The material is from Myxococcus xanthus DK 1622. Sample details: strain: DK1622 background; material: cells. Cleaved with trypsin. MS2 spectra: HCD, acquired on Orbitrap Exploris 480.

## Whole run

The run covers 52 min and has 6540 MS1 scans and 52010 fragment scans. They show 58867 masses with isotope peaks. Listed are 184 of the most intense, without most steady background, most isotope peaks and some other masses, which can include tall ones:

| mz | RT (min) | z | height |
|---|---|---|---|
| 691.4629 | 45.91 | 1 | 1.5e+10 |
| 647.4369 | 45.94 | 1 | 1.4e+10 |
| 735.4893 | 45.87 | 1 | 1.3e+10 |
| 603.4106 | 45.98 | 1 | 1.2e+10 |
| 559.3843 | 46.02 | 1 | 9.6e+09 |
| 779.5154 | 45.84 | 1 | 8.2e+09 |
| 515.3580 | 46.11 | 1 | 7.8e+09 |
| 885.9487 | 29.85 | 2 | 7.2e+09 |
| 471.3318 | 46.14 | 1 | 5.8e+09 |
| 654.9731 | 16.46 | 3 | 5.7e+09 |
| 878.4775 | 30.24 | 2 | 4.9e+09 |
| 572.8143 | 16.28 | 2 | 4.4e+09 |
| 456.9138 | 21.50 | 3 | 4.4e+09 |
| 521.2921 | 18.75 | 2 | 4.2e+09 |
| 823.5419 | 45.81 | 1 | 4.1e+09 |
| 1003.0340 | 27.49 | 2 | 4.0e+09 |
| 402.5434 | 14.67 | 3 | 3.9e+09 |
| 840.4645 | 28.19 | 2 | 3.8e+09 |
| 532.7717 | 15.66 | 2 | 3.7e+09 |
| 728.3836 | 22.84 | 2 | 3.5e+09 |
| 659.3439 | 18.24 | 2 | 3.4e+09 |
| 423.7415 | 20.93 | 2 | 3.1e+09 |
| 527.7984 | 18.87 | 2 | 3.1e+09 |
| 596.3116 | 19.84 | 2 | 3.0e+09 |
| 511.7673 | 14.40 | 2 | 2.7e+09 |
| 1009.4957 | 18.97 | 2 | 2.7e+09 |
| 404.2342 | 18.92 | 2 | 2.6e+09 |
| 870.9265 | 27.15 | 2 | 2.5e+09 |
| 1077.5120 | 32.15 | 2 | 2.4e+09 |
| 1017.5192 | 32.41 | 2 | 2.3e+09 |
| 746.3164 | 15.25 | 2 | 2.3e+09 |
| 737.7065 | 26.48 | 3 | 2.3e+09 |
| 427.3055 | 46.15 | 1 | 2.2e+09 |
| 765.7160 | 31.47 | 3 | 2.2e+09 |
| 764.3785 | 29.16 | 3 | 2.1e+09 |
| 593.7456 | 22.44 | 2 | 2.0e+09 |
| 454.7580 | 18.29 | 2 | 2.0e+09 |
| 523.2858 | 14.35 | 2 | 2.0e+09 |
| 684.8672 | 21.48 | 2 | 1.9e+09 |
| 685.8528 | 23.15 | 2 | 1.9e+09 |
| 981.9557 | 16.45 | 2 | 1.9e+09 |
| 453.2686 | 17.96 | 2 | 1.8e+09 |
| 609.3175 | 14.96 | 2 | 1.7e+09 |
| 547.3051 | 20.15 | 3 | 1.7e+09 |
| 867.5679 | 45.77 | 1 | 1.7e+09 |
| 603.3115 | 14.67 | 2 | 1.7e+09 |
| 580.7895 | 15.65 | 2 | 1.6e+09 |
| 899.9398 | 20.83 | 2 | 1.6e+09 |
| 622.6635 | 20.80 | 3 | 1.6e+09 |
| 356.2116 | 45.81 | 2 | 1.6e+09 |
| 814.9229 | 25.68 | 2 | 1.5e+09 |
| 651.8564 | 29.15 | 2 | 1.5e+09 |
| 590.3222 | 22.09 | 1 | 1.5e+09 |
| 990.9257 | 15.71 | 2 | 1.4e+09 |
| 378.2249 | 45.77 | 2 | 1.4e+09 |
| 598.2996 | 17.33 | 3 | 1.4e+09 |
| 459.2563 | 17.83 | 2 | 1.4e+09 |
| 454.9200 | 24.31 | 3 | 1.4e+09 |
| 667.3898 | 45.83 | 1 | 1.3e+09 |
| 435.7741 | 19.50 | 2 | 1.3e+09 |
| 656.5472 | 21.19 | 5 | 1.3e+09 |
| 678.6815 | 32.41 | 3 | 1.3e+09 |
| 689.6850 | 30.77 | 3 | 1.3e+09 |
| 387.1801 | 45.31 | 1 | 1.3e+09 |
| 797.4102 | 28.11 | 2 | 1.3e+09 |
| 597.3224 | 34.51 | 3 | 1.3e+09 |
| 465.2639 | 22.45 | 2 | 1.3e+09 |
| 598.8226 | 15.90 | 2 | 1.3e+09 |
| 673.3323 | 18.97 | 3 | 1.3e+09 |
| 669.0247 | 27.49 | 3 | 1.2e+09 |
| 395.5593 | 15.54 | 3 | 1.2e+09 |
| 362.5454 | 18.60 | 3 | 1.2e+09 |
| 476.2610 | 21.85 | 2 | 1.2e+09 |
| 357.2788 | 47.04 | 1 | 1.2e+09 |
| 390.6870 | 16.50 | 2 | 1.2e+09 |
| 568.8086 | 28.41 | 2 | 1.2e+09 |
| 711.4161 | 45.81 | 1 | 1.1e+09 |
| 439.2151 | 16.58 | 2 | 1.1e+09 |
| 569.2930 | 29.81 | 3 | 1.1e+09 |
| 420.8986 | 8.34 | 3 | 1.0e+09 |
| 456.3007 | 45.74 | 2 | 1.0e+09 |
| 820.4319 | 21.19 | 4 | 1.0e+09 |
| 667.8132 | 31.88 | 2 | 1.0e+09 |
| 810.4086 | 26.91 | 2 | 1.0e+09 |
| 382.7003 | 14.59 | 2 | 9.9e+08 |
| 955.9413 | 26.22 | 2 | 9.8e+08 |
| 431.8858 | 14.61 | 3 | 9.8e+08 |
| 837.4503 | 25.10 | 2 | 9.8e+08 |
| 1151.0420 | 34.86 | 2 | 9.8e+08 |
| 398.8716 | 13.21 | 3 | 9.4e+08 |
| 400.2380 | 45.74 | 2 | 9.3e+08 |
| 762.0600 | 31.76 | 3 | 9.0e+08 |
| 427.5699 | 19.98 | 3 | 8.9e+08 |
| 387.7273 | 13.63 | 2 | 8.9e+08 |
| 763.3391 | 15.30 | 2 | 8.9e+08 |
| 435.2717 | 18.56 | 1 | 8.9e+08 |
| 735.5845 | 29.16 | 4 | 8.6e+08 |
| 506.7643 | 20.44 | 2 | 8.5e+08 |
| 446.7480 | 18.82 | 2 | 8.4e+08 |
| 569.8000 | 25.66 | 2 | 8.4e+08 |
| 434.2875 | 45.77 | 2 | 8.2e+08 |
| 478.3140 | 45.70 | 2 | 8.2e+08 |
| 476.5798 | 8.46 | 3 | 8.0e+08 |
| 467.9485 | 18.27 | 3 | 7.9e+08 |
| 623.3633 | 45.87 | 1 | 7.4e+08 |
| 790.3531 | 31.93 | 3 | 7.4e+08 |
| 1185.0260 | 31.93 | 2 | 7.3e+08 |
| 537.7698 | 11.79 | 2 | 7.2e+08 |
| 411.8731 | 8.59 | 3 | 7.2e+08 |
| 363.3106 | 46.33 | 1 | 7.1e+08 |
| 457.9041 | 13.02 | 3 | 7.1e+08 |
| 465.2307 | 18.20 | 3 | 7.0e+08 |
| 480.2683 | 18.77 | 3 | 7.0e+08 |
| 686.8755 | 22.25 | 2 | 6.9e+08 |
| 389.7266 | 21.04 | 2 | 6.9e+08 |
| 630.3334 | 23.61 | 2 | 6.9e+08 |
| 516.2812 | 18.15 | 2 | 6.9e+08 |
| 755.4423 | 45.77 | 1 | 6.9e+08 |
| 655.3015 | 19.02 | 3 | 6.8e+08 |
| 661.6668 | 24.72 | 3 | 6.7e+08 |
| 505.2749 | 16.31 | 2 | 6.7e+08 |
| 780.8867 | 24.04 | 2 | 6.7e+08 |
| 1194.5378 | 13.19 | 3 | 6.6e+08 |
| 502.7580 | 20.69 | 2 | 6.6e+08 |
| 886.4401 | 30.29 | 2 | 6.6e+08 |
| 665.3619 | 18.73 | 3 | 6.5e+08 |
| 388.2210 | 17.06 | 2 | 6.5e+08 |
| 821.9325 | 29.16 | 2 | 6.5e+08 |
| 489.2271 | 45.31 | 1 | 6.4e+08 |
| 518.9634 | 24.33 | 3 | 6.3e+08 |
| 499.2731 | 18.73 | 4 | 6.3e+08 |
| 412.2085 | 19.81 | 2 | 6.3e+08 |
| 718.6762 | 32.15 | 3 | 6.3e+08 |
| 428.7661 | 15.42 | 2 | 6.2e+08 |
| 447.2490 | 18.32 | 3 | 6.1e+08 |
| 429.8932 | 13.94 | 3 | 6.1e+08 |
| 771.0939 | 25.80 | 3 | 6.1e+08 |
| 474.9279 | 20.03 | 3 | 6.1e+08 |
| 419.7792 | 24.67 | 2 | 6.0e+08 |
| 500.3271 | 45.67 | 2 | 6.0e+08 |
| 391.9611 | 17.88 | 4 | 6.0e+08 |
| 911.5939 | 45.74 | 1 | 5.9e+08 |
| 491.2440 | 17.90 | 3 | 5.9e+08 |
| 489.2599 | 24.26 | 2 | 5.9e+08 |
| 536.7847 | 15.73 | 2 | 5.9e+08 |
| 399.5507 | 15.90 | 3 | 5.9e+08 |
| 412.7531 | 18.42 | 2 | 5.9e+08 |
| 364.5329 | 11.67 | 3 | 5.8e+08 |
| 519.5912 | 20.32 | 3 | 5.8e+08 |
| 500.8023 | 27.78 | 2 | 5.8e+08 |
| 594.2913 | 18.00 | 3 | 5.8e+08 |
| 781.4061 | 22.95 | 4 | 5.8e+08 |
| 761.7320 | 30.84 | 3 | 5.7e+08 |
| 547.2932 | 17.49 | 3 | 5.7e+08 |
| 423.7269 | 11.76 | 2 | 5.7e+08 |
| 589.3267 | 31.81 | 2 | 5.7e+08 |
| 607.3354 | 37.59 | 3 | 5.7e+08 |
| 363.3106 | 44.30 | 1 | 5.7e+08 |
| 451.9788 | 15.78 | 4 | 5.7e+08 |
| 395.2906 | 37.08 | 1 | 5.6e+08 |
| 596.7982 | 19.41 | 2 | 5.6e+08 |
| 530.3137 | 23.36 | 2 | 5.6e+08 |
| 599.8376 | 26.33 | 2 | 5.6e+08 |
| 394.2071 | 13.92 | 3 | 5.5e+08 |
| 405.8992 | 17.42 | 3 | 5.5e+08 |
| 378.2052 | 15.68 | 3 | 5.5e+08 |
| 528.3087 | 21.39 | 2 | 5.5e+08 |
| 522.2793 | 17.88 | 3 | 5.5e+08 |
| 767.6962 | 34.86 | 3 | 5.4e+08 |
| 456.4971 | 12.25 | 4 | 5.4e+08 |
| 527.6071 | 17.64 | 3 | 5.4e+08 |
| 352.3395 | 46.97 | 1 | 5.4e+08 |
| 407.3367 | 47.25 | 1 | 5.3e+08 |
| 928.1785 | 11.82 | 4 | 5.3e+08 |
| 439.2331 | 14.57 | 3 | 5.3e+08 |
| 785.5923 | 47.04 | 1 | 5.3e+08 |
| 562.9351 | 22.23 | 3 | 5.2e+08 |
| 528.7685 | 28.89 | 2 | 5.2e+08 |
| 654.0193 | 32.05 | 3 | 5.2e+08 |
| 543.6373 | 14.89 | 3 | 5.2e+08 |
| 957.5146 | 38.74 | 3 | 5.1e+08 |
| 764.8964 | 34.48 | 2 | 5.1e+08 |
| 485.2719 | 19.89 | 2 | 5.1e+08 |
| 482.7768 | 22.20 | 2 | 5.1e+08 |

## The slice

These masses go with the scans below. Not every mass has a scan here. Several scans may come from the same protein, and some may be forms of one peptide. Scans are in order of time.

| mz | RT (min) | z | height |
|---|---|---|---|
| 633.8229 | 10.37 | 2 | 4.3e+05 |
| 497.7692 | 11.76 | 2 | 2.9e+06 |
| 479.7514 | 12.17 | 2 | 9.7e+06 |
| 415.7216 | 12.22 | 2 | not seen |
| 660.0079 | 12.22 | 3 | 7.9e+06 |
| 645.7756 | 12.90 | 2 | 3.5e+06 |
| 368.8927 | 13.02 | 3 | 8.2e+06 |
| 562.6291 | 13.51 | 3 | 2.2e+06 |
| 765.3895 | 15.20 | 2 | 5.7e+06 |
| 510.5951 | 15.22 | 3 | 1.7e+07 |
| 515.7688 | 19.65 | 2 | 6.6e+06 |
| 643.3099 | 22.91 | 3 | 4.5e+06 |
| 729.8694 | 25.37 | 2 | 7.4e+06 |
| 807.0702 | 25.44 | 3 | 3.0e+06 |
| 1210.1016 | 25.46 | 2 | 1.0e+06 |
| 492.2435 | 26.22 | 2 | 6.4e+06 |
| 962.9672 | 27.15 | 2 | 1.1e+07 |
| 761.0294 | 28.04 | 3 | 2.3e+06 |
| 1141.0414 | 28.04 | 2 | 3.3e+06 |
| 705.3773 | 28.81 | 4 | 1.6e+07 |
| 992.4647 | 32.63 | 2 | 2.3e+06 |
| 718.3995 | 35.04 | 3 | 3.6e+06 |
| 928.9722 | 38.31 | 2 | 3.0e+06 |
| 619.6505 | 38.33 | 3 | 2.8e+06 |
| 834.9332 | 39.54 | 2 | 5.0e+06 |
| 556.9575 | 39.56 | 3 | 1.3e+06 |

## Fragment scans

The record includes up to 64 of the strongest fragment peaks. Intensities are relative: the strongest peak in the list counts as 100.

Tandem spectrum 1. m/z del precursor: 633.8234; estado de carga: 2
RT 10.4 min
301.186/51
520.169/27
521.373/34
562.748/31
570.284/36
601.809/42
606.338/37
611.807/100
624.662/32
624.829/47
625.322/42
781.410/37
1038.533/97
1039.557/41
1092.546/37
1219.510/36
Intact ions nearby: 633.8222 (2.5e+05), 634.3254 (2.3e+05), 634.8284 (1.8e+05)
Candidates: none found

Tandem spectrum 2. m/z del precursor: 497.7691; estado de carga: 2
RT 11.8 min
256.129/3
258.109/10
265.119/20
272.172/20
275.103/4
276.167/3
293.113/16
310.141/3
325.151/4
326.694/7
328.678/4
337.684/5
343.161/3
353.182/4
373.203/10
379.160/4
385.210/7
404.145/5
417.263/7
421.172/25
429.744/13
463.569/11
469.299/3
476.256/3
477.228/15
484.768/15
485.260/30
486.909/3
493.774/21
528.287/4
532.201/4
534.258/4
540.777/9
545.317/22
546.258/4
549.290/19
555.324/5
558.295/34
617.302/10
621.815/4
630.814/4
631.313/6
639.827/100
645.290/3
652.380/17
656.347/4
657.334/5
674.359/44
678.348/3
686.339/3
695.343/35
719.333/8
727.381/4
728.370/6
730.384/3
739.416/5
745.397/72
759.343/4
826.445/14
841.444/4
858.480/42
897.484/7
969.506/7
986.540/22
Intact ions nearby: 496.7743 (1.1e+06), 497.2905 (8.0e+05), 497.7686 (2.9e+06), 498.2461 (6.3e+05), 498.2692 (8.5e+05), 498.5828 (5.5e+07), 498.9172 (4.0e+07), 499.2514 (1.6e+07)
Candidates:
* PASSPPVPSR - probable
Marked peaks:
b3	256.129
b4-H2O	325.151
y6++	326.694
b4	343.161
y5	555.324
y6	652.380
y7	739.416
y8	826.445
y9	897.484

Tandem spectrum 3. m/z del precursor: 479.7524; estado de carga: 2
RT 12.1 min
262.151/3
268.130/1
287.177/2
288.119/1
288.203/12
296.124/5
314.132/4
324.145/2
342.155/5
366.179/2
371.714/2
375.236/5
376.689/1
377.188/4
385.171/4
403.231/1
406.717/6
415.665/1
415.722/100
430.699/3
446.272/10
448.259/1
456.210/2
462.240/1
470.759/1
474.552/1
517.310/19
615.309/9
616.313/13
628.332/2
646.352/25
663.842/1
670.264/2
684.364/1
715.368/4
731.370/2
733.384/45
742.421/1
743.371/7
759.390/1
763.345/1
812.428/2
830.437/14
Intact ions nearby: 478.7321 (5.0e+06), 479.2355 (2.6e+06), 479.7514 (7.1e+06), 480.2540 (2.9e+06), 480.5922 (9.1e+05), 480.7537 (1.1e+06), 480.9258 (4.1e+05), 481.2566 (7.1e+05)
Candidates:
* GAPSEAALSR - confident
Marked peaks:
y2	262.151
internal-SEA	288.119
internal-PSE-H2O	296.124
internal-PSE	314.132
y3	375.236
internal-APSE	385.171
y8-H2O++	406.717
y8++	415.722
y4	446.272
internal-PSEAA	456.210
y5	517.310
y6	646.352
y7-H2O	715.368
y7	733.384
y8-H2O	812.428
y8	830.437

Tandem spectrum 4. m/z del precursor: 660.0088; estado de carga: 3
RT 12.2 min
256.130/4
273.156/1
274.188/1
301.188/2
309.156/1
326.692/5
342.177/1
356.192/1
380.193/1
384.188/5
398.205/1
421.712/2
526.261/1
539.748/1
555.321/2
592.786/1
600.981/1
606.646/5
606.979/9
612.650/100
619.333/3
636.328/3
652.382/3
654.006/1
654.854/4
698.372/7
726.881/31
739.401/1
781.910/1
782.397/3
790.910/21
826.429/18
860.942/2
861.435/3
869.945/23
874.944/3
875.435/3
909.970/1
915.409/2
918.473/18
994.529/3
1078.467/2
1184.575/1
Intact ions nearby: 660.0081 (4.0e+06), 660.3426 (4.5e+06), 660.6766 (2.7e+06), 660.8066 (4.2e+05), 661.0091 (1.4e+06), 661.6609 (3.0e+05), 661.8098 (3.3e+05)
Against scan 2, the neutral mass is about 983.48 Da heavier. The peaks in common include that scan's y5, y6, y6++, y7 and y8.
Candidates:
* AAPSAQGSASRPASSPPVPSR - confident
Marked peaks:
internal-APS	256.130
b4-H2O	309.156
y6++	326.692
y3-NH3	342.177
b5-H2O	380.193
internal-PSAQ	384.188
b5	398.205
b6	526.261
y5	555.321
y19+++	612.650
y12++	619.333
y20+++	636.328
y6	652.382
parent-H2O+++	654.006
y13++	654.854
y14++	698.372
y15++	726.881
y7	739.401
y16-H2O++	781.910
y16-NH3++	782.397
y16++	790.910
y8	826.429
y18-H2O++	860.942
y18-NH3++	861.435
y18++	869.945
y19-NH3++	909.970
y19++	918.473
y10	994.529

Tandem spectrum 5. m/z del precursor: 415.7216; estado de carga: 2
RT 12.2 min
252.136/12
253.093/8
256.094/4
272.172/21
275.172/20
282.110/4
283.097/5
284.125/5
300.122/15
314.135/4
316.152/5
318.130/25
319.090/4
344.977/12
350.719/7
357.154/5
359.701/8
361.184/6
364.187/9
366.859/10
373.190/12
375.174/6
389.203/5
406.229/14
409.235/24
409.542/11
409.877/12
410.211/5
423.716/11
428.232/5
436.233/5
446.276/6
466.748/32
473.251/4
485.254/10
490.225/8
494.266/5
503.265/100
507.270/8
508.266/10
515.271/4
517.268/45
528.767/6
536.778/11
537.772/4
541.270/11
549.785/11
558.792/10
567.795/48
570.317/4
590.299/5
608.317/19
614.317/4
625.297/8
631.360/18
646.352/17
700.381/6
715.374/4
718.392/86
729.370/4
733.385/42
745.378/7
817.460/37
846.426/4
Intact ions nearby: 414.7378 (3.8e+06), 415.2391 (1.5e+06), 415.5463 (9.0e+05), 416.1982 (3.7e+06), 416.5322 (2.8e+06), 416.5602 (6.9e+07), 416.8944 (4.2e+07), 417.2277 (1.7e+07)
Compared with scan 3, the neutral mass is about 128.06 Da lighter. Shared peaks include that scan's y4, y6 and y7.
Candidates:
* PSEAALSR - likely
Marked peaks:
b3	314.135
y4	446.276
y6	646.352
y7-H2O	715.374
y7	733.385

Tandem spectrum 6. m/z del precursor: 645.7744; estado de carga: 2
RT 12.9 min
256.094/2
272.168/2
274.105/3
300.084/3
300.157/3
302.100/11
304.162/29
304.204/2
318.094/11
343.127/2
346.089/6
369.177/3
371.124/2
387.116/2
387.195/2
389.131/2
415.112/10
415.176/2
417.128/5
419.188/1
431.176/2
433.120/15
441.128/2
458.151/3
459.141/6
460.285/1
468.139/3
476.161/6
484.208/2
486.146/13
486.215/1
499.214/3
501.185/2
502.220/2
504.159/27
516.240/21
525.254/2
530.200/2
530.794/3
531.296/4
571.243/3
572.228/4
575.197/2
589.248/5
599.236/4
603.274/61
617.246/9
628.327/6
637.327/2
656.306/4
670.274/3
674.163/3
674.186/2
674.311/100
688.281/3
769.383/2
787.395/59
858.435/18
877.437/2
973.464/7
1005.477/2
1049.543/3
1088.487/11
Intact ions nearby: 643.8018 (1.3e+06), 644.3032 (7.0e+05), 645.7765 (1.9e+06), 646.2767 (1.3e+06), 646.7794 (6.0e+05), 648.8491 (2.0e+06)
Candidates:
* SDDDALASPDER - confident
Marked peaks:
b3-H2O	300.084
internal-DAL	300.157
internal-DDA	302.100
y2	304.162
b3	318.094
internal-DDD	346.089
b4-H2O	415.112
internal-DDDA	417.128
y3	419.188
b4	433.120
a5	476.161
b5-H2O	486.146
y4-NH3	499.214
b5	504.159
y4	516.240
a6	589.248
b6-H2O	599.236
y5	603.274
b6	617.246
y6-H2O	656.306
b7-H2O	670.274
y6	674.311
b7	688.281
y7-H2O	769.383
y7	787.395
y8	858.435
y9	973.464
y10	1088.487

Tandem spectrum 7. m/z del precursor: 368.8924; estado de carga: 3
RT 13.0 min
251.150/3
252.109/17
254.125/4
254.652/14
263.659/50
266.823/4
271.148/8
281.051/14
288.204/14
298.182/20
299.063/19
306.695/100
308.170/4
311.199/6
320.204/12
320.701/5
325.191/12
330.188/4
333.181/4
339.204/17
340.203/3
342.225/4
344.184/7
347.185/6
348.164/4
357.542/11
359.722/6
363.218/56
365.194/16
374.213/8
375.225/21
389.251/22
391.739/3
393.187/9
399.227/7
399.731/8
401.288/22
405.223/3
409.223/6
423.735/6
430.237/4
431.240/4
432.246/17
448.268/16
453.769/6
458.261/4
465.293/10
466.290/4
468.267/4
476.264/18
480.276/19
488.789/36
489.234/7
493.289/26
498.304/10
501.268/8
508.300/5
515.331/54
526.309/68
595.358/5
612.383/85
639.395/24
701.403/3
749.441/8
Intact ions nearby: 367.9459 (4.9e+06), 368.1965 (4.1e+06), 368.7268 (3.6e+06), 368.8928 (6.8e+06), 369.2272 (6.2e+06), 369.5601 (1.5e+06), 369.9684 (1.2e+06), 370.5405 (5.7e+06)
Candidates:
* KLNHPNLLR - confident
Marked peaks:
internal-NH	252.109
y2	288.204
y5-NH3++	298.182
y5++	306.695
b3-NH3	339.204
b6-NH3++	344.184
parent-NH3+++	363.218
internal-LNH	365.194
y6++	375.225
y3	401.288
y7-NH3++	423.735
y7++	432.246
a4	465.293
b4-NH3	476.264
y8-NH3++	480.276
y8++	488.789
b4	493.289
y4-NH3	498.304
y4	515.331
y5-NH3	595.358
y5	612.383
y6	749.441

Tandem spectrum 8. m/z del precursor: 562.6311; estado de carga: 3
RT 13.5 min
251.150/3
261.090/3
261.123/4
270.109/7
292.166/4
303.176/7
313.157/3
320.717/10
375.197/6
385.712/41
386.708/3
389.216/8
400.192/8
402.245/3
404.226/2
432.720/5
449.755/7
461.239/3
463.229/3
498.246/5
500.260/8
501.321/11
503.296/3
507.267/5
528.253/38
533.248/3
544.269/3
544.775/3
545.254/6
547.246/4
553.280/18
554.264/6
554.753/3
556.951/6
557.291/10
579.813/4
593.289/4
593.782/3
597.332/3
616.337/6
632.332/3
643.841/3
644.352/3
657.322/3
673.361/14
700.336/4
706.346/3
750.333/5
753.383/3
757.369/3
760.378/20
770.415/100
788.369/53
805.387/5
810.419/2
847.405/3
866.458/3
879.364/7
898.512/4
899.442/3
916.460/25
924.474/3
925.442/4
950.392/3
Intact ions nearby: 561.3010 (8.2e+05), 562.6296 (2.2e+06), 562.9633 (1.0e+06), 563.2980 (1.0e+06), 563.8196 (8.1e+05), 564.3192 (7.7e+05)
Candidates:
* RGADGAPYKPGDVVAGR - confident
Marked peaks:
internal-PY	261.123
internal-PGD	270.109
internal-YK	292.166
y3	303.176
b7++	313.157
y8++	385.712
internal-PYK	389.216
b4	400.192
y4	402.245
y9++	449.755
a6	500.260
y5	501.321
b10++	507.267
b6	528.253
parent-NH3+++	556.951
y11++	579.813
b12++	593.289
y6	616.337
y13++	643.841
y7	673.361
y8-NH3	753.383
a8	760.378
y8	770.415
b8	788.369
y9	898.512
b9-NH3	899.442
b9	916.460

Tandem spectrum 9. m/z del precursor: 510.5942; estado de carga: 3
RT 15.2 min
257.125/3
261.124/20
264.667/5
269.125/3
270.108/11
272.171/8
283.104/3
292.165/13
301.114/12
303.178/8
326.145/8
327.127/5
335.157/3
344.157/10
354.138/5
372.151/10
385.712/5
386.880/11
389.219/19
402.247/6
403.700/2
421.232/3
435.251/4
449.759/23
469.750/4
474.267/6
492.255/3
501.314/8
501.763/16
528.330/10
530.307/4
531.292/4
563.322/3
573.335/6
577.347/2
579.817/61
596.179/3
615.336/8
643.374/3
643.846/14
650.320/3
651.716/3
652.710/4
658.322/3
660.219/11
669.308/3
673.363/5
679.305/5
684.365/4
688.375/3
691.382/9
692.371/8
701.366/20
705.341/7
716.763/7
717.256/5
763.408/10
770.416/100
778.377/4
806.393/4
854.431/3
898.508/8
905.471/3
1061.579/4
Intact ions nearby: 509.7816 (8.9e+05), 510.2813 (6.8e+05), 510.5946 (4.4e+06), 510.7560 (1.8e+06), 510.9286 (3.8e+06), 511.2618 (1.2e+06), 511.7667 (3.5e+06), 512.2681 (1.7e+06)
Compared with scan 8, the neutral mass is about 156.11 Da lighter. Recurring here: scan 8's y5, y7, y8, y8++, y9, y9++, y11++ and y13++. Shifted by that mass: scan 8's b6 to 372.151 (b5 here).
Candidates:
* GADGAPYKPGDVVAGR - confident
Marked peaks:
internal-PY	261.124
internal-PGD	270.108
b4-H2O	283.104
internal-YK	292.165
b4	301.114
y3	303.178
a5	344.157
b5-H2O	354.138
b5	372.151
y8++	385.712
internal-PYK	389.219
y4	402.247
y9++	449.759
y5	501.314
y10++	531.292
y11++	579.817
y12++	615.336
y13++	643.846
internal-PYKPGD	658.322
y7	673.363
y14++	701.366
y8	770.416
y9	898.508
y10	1061.579

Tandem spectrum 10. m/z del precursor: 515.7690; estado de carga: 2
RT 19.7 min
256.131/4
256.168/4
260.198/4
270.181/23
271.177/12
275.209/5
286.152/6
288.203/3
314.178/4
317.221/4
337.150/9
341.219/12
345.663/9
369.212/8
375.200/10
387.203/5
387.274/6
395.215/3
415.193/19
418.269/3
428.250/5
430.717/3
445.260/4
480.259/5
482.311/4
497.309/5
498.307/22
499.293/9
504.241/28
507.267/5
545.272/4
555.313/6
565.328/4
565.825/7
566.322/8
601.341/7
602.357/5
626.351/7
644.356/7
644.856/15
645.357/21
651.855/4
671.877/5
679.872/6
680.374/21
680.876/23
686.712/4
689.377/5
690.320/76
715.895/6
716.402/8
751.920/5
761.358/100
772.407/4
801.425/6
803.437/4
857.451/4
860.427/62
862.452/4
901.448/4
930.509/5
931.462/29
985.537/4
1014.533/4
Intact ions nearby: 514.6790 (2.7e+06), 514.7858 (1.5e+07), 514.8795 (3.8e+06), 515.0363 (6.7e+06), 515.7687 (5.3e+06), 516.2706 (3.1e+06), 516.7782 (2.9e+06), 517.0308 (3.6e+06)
Candidates:
* VAVAWEEAR - confident
Marked peaks:
b3	270.181
y5-NH3++	337.150
b4	341.219
y5++	345.663
y3	375.200
y7++	430.717
y4	504.241
y5	690.320
y6	761.358
y7	860.427
y8	931.462

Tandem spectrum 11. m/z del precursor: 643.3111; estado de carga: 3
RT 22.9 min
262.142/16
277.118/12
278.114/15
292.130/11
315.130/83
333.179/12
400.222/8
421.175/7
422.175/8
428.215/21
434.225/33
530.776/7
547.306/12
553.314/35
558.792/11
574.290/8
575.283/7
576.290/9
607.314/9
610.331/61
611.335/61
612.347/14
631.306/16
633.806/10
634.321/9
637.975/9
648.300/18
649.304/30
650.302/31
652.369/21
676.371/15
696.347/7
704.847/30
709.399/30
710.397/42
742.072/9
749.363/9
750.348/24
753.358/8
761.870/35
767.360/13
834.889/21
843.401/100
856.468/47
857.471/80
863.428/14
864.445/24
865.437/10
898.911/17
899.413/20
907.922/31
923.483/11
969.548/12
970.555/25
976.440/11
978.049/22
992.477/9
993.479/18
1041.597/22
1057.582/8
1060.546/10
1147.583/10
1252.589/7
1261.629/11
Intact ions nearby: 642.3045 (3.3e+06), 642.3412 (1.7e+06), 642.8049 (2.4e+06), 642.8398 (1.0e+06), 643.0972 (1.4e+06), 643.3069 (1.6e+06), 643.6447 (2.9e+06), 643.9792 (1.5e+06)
Candidates: unidentified

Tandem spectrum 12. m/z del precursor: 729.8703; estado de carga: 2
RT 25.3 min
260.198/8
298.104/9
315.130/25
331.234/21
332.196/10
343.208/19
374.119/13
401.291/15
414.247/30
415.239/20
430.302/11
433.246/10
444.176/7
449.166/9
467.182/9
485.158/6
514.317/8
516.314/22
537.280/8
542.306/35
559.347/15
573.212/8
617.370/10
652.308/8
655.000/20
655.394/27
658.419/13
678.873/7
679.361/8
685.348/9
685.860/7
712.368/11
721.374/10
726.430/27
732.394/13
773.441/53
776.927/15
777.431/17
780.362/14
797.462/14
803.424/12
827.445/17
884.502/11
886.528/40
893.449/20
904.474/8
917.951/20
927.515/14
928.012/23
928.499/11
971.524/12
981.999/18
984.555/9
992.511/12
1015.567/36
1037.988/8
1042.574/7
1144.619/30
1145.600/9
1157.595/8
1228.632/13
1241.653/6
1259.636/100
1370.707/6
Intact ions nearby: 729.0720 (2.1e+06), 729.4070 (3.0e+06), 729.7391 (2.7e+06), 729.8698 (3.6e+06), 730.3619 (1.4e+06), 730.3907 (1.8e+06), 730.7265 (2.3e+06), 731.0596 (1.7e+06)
Candidates:
* AQDEEIDVEVALK - confident
Marked peaks:
y2	260.198
b3-NH3	298.104
b3	315.130
y3	331.234
internal-DEE	374.119
y4	430.302
b4	444.176
y5	559.347
b5	573.212
y6	658.419
y12-H2O++	685.348
y7	773.441
y8	886.528
y9	1015.567
y10	1144.619
y11	1259.636
Likely interfering peptide: AFITVTPVKADASSAALQAPAR, 3+, precursor 729.07. Ions: b3 332.196, y3 343.208, y4 414.247, b4 433.246, y5 542.306, y6 655.394, y7 726.430, y8 797.462, y9 884.502, y10 971.524, y12 1157.595, y13 1228.632

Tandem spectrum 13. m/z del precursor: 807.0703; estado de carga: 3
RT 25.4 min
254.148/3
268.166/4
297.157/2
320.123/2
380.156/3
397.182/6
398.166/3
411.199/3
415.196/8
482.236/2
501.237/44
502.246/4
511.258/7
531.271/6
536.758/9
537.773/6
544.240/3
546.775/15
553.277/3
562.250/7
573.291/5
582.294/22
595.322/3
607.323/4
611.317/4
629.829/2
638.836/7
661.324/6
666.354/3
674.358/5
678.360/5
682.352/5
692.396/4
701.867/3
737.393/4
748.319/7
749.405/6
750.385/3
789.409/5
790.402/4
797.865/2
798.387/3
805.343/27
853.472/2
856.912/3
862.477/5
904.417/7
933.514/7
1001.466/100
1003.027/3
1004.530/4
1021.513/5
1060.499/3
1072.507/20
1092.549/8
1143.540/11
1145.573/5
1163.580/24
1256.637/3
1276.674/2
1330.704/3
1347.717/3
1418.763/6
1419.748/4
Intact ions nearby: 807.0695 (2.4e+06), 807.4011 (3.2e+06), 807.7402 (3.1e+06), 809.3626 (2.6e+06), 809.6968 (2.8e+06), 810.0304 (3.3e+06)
Candidates:
* GQGTAPVAGPGGAAALAAPVGGC[Carbamidomethyl]PAGMR - probable
Marked peaks:
internal-APV	268.166
b5-H2O	397.182
b5-NH3	398.166
b5	415.196
y10++	501.237
y5	531.271
y11++	536.758
b7	611.317
b8	682.352
y7	748.319
y8	805.343
y9	904.417
y10	1001.466
y23++	1003.027
b13	1021.513
y11	1072.507
b14	1092.549
y12	1143.540
b15-H2O	1145.573
b15	1163.580
y13	1256.637
b16	1276.674
b17	1347.717
b18	1418.763

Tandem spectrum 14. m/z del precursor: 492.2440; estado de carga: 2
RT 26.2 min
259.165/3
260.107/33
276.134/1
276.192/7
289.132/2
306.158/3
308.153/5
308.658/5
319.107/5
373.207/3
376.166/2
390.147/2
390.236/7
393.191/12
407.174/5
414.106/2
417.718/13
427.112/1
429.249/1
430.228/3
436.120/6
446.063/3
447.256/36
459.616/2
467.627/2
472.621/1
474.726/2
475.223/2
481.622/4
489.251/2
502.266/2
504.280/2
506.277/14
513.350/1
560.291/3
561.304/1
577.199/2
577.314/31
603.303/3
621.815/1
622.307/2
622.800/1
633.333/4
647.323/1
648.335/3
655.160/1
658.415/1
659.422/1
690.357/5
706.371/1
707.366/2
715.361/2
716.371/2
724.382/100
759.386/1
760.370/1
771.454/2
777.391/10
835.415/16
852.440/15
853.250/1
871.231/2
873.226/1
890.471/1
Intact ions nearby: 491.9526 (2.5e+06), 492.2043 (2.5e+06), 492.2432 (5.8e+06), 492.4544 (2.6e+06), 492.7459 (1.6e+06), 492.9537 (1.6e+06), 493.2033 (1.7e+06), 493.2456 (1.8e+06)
Candidates:
* MQFALSMR - confident
Marked peaks:
b2	260.107
internal-QF	276.134
y2-NH3	289.132
y2	306.158
y3-NH3	376.166
b3-NH3	390.147
y3	393.191
b3	407.174
y7-H2O++	417.718
y4-NH3	489.251
y4	506.277
y5-NH3	560.291
y5	577.314
y6-H2O	706.371
y6	724.382
y7-NH3	835.415
y7	852.440

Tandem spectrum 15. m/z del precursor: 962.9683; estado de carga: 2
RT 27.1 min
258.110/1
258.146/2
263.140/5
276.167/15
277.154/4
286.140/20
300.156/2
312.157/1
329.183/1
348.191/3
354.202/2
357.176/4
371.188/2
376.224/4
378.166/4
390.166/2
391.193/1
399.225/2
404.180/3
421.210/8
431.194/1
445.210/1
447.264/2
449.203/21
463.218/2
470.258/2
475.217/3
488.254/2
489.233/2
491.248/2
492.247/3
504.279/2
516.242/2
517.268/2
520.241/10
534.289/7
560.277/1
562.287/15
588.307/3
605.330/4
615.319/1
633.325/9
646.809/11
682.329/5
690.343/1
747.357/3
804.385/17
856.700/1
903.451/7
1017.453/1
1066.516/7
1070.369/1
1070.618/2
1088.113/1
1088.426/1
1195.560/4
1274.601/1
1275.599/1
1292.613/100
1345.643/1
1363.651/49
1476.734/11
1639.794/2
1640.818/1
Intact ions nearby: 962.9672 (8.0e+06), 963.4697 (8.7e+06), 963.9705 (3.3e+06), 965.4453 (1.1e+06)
Candidates:
* ADVYIAPEYVGGGELDTR - confident
Marked peaks:
a3	258.146
internal-VY	263.140
y2	276.167
internal-YI	277.154
b3	286.140
internal-GEL	300.156
internal-YIA	348.191
internal-GGEL	357.176
internal-VYI	376.224
internal-DVY	378.166
internal-PEY	390.166
y3	391.193
a4	421.210
b4-H2O	431.194
internal-VYIA	447.264
b4	449.203
internal-PEYV	489.233
internal-DVYI	491.248
y4	504.279
a5	534.289
b5	562.287
a6	605.330
b6-H2O	615.319
b6	633.325
y12++	646.809
y13++	682.329
y6	690.343
y7	747.357
y8	804.385
y9	903.451
y10	1066.516
y11	1195.560
b13-H2O	1274.601
b13-H2O isotope	1275.599
b13	1292.613
y13-H2O	1345.643
y13	1363.651
y14	1476.734
y15	1639.794

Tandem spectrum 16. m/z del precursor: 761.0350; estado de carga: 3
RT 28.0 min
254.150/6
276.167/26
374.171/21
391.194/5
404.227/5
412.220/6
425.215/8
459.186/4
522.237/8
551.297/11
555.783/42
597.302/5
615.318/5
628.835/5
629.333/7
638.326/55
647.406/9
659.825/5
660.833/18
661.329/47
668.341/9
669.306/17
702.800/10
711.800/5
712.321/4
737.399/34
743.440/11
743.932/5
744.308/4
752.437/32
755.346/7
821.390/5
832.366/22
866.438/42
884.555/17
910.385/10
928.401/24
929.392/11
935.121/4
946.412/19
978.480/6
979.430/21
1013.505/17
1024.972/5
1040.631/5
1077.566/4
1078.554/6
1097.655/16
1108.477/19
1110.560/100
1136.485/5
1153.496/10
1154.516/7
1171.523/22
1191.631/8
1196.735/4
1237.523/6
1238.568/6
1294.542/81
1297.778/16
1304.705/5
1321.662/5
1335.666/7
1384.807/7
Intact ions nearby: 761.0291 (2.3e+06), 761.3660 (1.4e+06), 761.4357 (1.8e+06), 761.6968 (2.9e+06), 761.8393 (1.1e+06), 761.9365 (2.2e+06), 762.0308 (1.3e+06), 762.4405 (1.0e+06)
Candidates:
* GTLGTGQDSEPQPFEVSFQTR - probable
Marked peaks:
b3-H2O	254.150
y2	276.167
internal-PFE	374.171
y3	404.227
b5-H2O	412.220
y4	551.297
y9++	555.783
b7-H2O	597.302
y5	638.326
y11-NH3++	659.825
y11++	668.341
b8-H2O	712.321
y6	737.399
y7	866.438
b10-H2O	928.401
b10-NH3	929.392
b10	946.412
y8	1013.505
y9	1110.560
b12	1171.523
y11	1335.666
Likely interfering peptide: HSTVGGVPLTELIAK, 2+, precursor 761.44. Ions: b4 425.215, y10 1040.631, b11 1078.554, y11 1097.655, b12 1191.631, y12 1196.735, y13 1297.778, y14 1384.807

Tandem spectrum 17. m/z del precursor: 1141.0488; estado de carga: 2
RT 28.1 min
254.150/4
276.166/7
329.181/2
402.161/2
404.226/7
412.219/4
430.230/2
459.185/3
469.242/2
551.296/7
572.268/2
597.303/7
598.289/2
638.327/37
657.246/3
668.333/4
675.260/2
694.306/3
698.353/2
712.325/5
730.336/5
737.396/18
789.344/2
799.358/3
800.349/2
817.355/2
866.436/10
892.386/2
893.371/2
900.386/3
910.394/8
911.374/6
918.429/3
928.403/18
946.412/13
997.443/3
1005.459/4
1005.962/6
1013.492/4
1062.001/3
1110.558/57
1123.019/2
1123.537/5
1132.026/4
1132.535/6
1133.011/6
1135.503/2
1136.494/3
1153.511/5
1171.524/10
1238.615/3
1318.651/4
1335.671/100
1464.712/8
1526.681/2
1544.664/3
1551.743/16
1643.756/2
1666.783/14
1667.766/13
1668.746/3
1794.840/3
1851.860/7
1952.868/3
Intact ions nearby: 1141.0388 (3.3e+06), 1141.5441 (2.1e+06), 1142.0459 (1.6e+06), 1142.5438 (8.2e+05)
Same neutral mass as scan 16, at another charge and at about the same time. Recurring here: scan 16's y4, y5, y6, y7, y8, y9, y11 and y11++.
Candidates:
* GTLGTGQDSEPQPFEVSFQTR - probable
Marked peaks:
b3-H2O	254.150
y2	276.166
b4	329.181
internal-TGQD	402.161
y3	404.226
b5-H2O	412.219
b5	430.230
b6-H2O	469.242
y4	551.296
b7-H2O	597.303
b7-NH3	598.289
y5	638.327
y11++	668.333
internal-PQPFEV	698.353
b8-H2O	712.325
b8	730.336
y6	737.396
b9-H2O	799.358
b9-NH3	800.349
y7	866.436
b10-H2O	928.403
b10	946.412
y18++	1005.459
y18++ isotope	1005.962
y8	1013.492
y19++	1062.001
y9	1110.558
parent-H2O++	1132.026
parent-NH3++	1132.535
b12-H2O	1153.511
b12	1171.524
y10	1238.615
y11-NH3	1318.651
y11	1335.671
y12	1464.712
b15-H2O	1526.681
y13	1551.743
b16	1643.756
y14	1666.783
y15	1794.840
y16	1851.860

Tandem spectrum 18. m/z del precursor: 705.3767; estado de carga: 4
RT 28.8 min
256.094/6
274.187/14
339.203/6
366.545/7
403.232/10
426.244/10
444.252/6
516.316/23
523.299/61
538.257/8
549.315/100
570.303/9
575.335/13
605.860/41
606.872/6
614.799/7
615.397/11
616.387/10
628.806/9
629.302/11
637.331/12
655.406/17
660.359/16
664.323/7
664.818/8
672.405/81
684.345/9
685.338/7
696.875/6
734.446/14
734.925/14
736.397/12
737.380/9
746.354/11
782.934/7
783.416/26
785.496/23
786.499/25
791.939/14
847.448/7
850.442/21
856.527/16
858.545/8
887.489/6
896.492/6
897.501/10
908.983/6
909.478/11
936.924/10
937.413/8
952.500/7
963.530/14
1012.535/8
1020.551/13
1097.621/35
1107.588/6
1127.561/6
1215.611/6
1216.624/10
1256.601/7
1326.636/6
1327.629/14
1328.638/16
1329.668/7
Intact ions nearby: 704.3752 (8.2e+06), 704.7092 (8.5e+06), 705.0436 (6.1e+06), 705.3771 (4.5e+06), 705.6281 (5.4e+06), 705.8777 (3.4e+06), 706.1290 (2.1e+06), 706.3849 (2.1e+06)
Candidates:
* LDTAHVVNLGSEDGTVIPLGAVHPPPGR - confident
Marked peaks:
internal-PLGA	339.203
y11+++	366.545
y4	426.244
y9++	444.252
y5	523.299
b5	538.257
y11++	549.315
internal-PLGAVH	575.335
y12++	605.860
b6	637.331
y6	660.359
b7	736.397
b15-H2O++	746.354
y16-H2O++	782.934
y16-NH3++	783.416
y16++	791.939
y17-H2O++	847.448
b8	850.442
y9	887.489
b9	963.530
b10	1020.551
y11	1097.621
b11	1107.588
Likely interfering peptide: GREVQGGVLDDEALGVIEVR, 3+, precursor 704.37. Ions: y2 274.187, y3 403.232, y4 516.316, b5 570.303, y6 672.405, b7 684.345, y8 856.527, b9 896.492, b13 1326.636

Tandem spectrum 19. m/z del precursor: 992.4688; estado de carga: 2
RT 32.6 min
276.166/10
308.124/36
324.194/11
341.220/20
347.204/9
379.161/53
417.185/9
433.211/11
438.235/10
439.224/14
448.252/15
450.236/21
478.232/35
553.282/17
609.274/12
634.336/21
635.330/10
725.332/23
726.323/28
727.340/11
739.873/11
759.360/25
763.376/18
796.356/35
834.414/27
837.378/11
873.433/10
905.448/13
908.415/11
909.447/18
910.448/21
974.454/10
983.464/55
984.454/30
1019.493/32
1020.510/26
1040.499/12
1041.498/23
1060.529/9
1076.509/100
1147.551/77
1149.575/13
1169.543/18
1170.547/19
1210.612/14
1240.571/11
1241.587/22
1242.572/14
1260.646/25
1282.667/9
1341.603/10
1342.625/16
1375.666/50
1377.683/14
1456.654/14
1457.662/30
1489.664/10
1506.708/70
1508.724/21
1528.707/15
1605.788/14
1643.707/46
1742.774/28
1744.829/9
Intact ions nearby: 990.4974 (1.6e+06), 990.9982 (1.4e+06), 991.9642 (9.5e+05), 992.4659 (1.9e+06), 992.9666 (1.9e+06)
Candidates:
* SGYAVMDLAGNAAEWTATR - confident
Marked peaks:
y2	276.166
b3	308.124
y3	347.204
b4	379.161
y4	448.252
a5	450.236
b5	478.232
b6	609.274
y5	634.336
y6	763.376
y7	834.414
b8	837.378
y8	905.448
b9	908.415
parent-H2O++	983.464
y9	1019.493
y10	1076.509
y11	1147.551
y12	1260.646
y13	1375.666
y14-NH3	1489.664
y14	1506.708
y15	1605.788

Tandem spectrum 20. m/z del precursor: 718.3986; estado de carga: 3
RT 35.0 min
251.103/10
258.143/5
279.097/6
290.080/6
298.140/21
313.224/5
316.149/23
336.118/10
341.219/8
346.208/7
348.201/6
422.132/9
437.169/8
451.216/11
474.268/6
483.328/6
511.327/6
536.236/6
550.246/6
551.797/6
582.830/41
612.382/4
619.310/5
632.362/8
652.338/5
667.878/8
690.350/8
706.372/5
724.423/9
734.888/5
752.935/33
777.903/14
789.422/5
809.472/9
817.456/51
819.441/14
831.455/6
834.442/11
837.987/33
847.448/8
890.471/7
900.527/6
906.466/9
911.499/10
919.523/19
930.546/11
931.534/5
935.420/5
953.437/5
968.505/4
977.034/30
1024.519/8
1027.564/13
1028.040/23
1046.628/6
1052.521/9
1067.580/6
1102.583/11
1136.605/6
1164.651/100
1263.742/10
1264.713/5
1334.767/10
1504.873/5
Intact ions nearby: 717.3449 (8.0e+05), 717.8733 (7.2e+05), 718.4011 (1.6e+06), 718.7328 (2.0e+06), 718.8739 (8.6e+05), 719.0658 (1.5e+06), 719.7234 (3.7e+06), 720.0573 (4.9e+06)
Candidates:
* VTDYGLGLAVPHLPFVQAQK - confident
Marked peaks:
internal-DY-CO	251.103
y2-NH3	258.143
internal-DY	279.097
b3-H2O	298.140
b3	316.149
internal-DYG	336.118
internal-GLGL	341.219
y3	346.208
internal-PHL	348.201
internal-TDYG	437.169
y4	474.268
b5	536.236
y10++	582.830
y11++	632.362
y12++	667.878
y13++	724.423
y14++	752.935
y15++	809.472
y7	817.456
b16-H2O++	831.455
y16++	837.987
b9	890.471
y17++	919.523
y8	930.546
y18-NH3++	968.505
y18++	977.034
y19++	1027.564
y9	1067.580
y10	1164.651
y11	1263.742
y12	1334.767
y14	1504.873

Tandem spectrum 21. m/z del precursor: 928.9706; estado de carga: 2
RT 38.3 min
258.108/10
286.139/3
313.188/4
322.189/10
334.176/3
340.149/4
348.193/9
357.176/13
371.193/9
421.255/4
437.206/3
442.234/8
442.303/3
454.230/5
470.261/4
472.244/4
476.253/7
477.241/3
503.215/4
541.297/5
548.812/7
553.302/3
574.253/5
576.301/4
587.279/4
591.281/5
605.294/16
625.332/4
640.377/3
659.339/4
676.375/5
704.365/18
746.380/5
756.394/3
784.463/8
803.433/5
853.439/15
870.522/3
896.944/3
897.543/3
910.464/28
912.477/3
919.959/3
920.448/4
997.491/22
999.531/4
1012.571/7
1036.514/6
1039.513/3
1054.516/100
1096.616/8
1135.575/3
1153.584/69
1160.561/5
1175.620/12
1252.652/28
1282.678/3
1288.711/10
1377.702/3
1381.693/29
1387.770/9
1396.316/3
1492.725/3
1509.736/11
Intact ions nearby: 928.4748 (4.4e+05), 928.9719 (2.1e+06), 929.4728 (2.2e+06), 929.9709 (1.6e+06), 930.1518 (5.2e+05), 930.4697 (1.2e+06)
Candidates:
* YAIQEVVGSGPMGFVFR - confident
Marked peaks:
internal-QE	258.108
internal-AIQ	313.188
y2	322.189
b3	348.193
internal-QEV	357.176
internal-IQE	371.193
y3	421.255
internal-AIQE	442.234
internal-IQEV	470.261
b4	476.253
b5-H2O	587.279
b5	605.294
b6	704.365
y14-H2O++	746.380
y6	756.394
b7	803.433
y7	853.439
y8	910.464
parent-H2O++	919.959
parent-NH3++	920.448
y9	997.491
y10-H2O	1036.514
y10	1054.516
y11-H2O	1135.575
y11	1153.584
y12	1252.652
y13	1381.693
y14-NH3	1492.725
y14	1509.736

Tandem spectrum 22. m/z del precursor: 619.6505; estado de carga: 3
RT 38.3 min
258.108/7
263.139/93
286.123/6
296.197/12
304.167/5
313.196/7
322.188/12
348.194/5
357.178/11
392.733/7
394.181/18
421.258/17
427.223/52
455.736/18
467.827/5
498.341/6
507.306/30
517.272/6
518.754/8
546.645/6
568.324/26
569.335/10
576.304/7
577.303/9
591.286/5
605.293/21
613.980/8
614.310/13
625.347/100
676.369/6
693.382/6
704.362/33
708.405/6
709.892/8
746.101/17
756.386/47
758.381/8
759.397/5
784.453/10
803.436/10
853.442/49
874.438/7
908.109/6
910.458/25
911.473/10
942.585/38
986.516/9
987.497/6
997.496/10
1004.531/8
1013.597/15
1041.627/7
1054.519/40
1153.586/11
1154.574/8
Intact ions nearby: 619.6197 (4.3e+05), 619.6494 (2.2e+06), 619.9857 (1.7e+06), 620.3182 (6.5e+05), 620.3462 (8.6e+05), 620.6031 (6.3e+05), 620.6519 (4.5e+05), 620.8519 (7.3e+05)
Same neutral mass as scan 21, in a different charge state and at about the same time. Recurring here: that scan's y2, y3, y6, y7, y8, y9, y10 and y11.
Candidates:
* YAIQEVVGSGPMGFVFR - confident
Marked peaks:
internal-QE	258.108
internal-GPM	286.123
internal-GFV	304.167
y2	322.188
b3	348.194
internal-QEV	357.178
y3	421.258
y7++	427.223
y8++	455.736
y10-H2O++	518.754
y4	568.324
y11++	577.303
b5	605.293
parent-NH3+++	613.980
parent-NH3+++ isotope	614.310
y5	625.347
a6	676.369
b6	704.362
y6	756.386
b7	803.436
y7	853.442
y8	910.458
y9	997.496
y10	1054.519
y11	1153.586

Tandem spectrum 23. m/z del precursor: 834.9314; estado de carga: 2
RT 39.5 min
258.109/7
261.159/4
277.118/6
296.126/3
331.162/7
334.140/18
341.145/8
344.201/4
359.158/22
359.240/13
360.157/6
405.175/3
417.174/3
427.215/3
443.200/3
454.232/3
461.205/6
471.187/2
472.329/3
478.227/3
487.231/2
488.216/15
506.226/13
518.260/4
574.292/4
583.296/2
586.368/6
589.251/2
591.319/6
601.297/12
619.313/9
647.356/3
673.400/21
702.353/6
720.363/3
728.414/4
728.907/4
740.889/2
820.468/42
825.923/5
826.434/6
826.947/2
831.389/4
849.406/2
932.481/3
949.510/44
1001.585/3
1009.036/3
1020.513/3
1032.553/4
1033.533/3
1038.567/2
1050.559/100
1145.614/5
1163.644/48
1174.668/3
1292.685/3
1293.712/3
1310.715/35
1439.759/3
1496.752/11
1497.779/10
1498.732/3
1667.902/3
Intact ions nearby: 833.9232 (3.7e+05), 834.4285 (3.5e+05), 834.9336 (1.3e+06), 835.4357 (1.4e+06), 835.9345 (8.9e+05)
Candidates:
* TAGEFLTEFSNILAR - confident
Marked peaks:
internal-AGE	258.109
internal-FL	261.159
internal-EF	277.118
a4	331.162
internal-GEF	334.140
b4-H2O	341.145
b4	359.158
y3	359.240
internal-AGEF	405.175
y4	472.329
a5	478.227
b5-H2O	488.216
b5	506.226
y5	586.368
a6	591.319
b6-H2O	601.297
b6	619.313
y6	673.400
b7-H2O	702.353
b7	720.363
y7	820.468
parent-H2O++	825.923
b8-H2O	831.389
b8	849.406
y8-NH3	932.481
y8	949.510
y9-H2O	1032.553
y9-NH3	1033.533
y9	1050.559
y10	1163.644
y11	1310.715
y12	1439.759

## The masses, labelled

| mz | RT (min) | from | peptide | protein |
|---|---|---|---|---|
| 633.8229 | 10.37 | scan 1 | unlabelled | - |
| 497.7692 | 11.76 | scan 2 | PASSPPVPSR | Protein kinase domain protein (Q1DAL7) |
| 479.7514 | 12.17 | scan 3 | GAPSEAALSR | Protein kinase domain protein (Q1DAL7) |
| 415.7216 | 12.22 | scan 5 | PSEAALSR (uncertain) | Protein kinase domain protein (Q1DAL7), if the peptide is right |
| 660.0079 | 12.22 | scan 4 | AAPSAQGSASRPASSPPVPSR | Protein kinase domain protein (Q1DAL7) |
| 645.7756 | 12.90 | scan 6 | SDDDALASPDER | Protein kinase domain protein (Q1DAL7) |
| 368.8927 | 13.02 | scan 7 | KLNHPNLLR | Protein kinase domain protein (Q1DAL7) |
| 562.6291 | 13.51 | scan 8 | RGADGAPYKPGDVVAGR | Protein kinase domain protein (Q1DAL7) |
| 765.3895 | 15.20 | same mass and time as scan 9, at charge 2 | GADGAPYKPGDVVAGR | Protein kinase domain protein (Q1DAL7) |
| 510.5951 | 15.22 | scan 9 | GADGAPYKPGDVVAGR | Protein kinase domain protein (Q1DAL7) |
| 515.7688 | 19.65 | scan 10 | VAVAWEEAR | Protein kinase domain protein (Q1DAL7) |
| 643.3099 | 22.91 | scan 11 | unlabelled | - |
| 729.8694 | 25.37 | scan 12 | AQDEEIDVEVALK | Protein kinase domain protein (Q1DAL7) |
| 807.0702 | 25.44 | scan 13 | GQGTAPVAGPGGAAALAAPVGGC[Carbamidomethyl]PAGMR | Protein kinase domain protein (Q1DAL7) |
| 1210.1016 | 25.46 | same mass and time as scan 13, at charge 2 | GQGTAPVAGPGGAAALAAPVGGC[Carbamidomethyl]PAGMR | Protein kinase domain protein (Q1DAL7) |
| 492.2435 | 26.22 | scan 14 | MQFALSMR | Protein kinase domain protein (Q1DAL7) |
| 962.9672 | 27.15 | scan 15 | ADVYIAPEYVGGGELDTR | Protein kinase domain protein (Q1DAL7) |
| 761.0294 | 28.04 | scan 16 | GTLGTGQDSEPQPFEVSFQTR | Lipoprotein (Q1CWY1) |
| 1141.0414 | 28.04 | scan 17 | GTLGTGQDSEPQPFEVSFQTR | Lipoprotein (Q1CWY1) |
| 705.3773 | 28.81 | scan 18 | LDTAHVVNLGSEDGTVIPLGAVHPPPGR | Lipoprotein (Q1CWY1) |
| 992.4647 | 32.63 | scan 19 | SGYAVMDLAGNAAEWTATR | Protein kinase domain protein (Q1DAL7) |
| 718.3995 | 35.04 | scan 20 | VTDYGLGLAVPHLPFVQAQK | Protein kinase domain protein (Q1DAL7) |
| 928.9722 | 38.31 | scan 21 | YAIQEVVGSGPMGFVFR | Protein kinase domain protein (Q1DAL7) |
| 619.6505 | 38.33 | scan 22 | YAIQEVVGSGPMGFVFR | Protein kinase domain protein (Q1DAL7) |
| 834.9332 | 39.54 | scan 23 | TAGEFLTEFSNILAR | Protein kinase domain protein (Q1DAL7) |
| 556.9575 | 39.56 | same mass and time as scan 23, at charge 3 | TAGEFLTEFSNILAR | Protein kinase domain protein (Q1DAL7) |

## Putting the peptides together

- Scans 2, 3, 4, 6, 7, 8, 9, 10, 12, 13, 14, 15, 19, 20, 21, 22 and 23: 16 peptides of Protein kinase domain protein (MXAN_2077, Q1DAL7). These scans cover residues 38-84, 98-105, 109-117, 196-215, 219-236, 292-306, 421-441, 456-465, 633-660, 672-683, 710-718 and 777-795 of its 842 residues. Scan 5 may belong here too.
- Scans 16, 17 and 18: 2 peptides of Lipoprotein (MXAN_6978, Q1CWY1). These scans cover residues 108-135 and 174-194 of its 255 residues.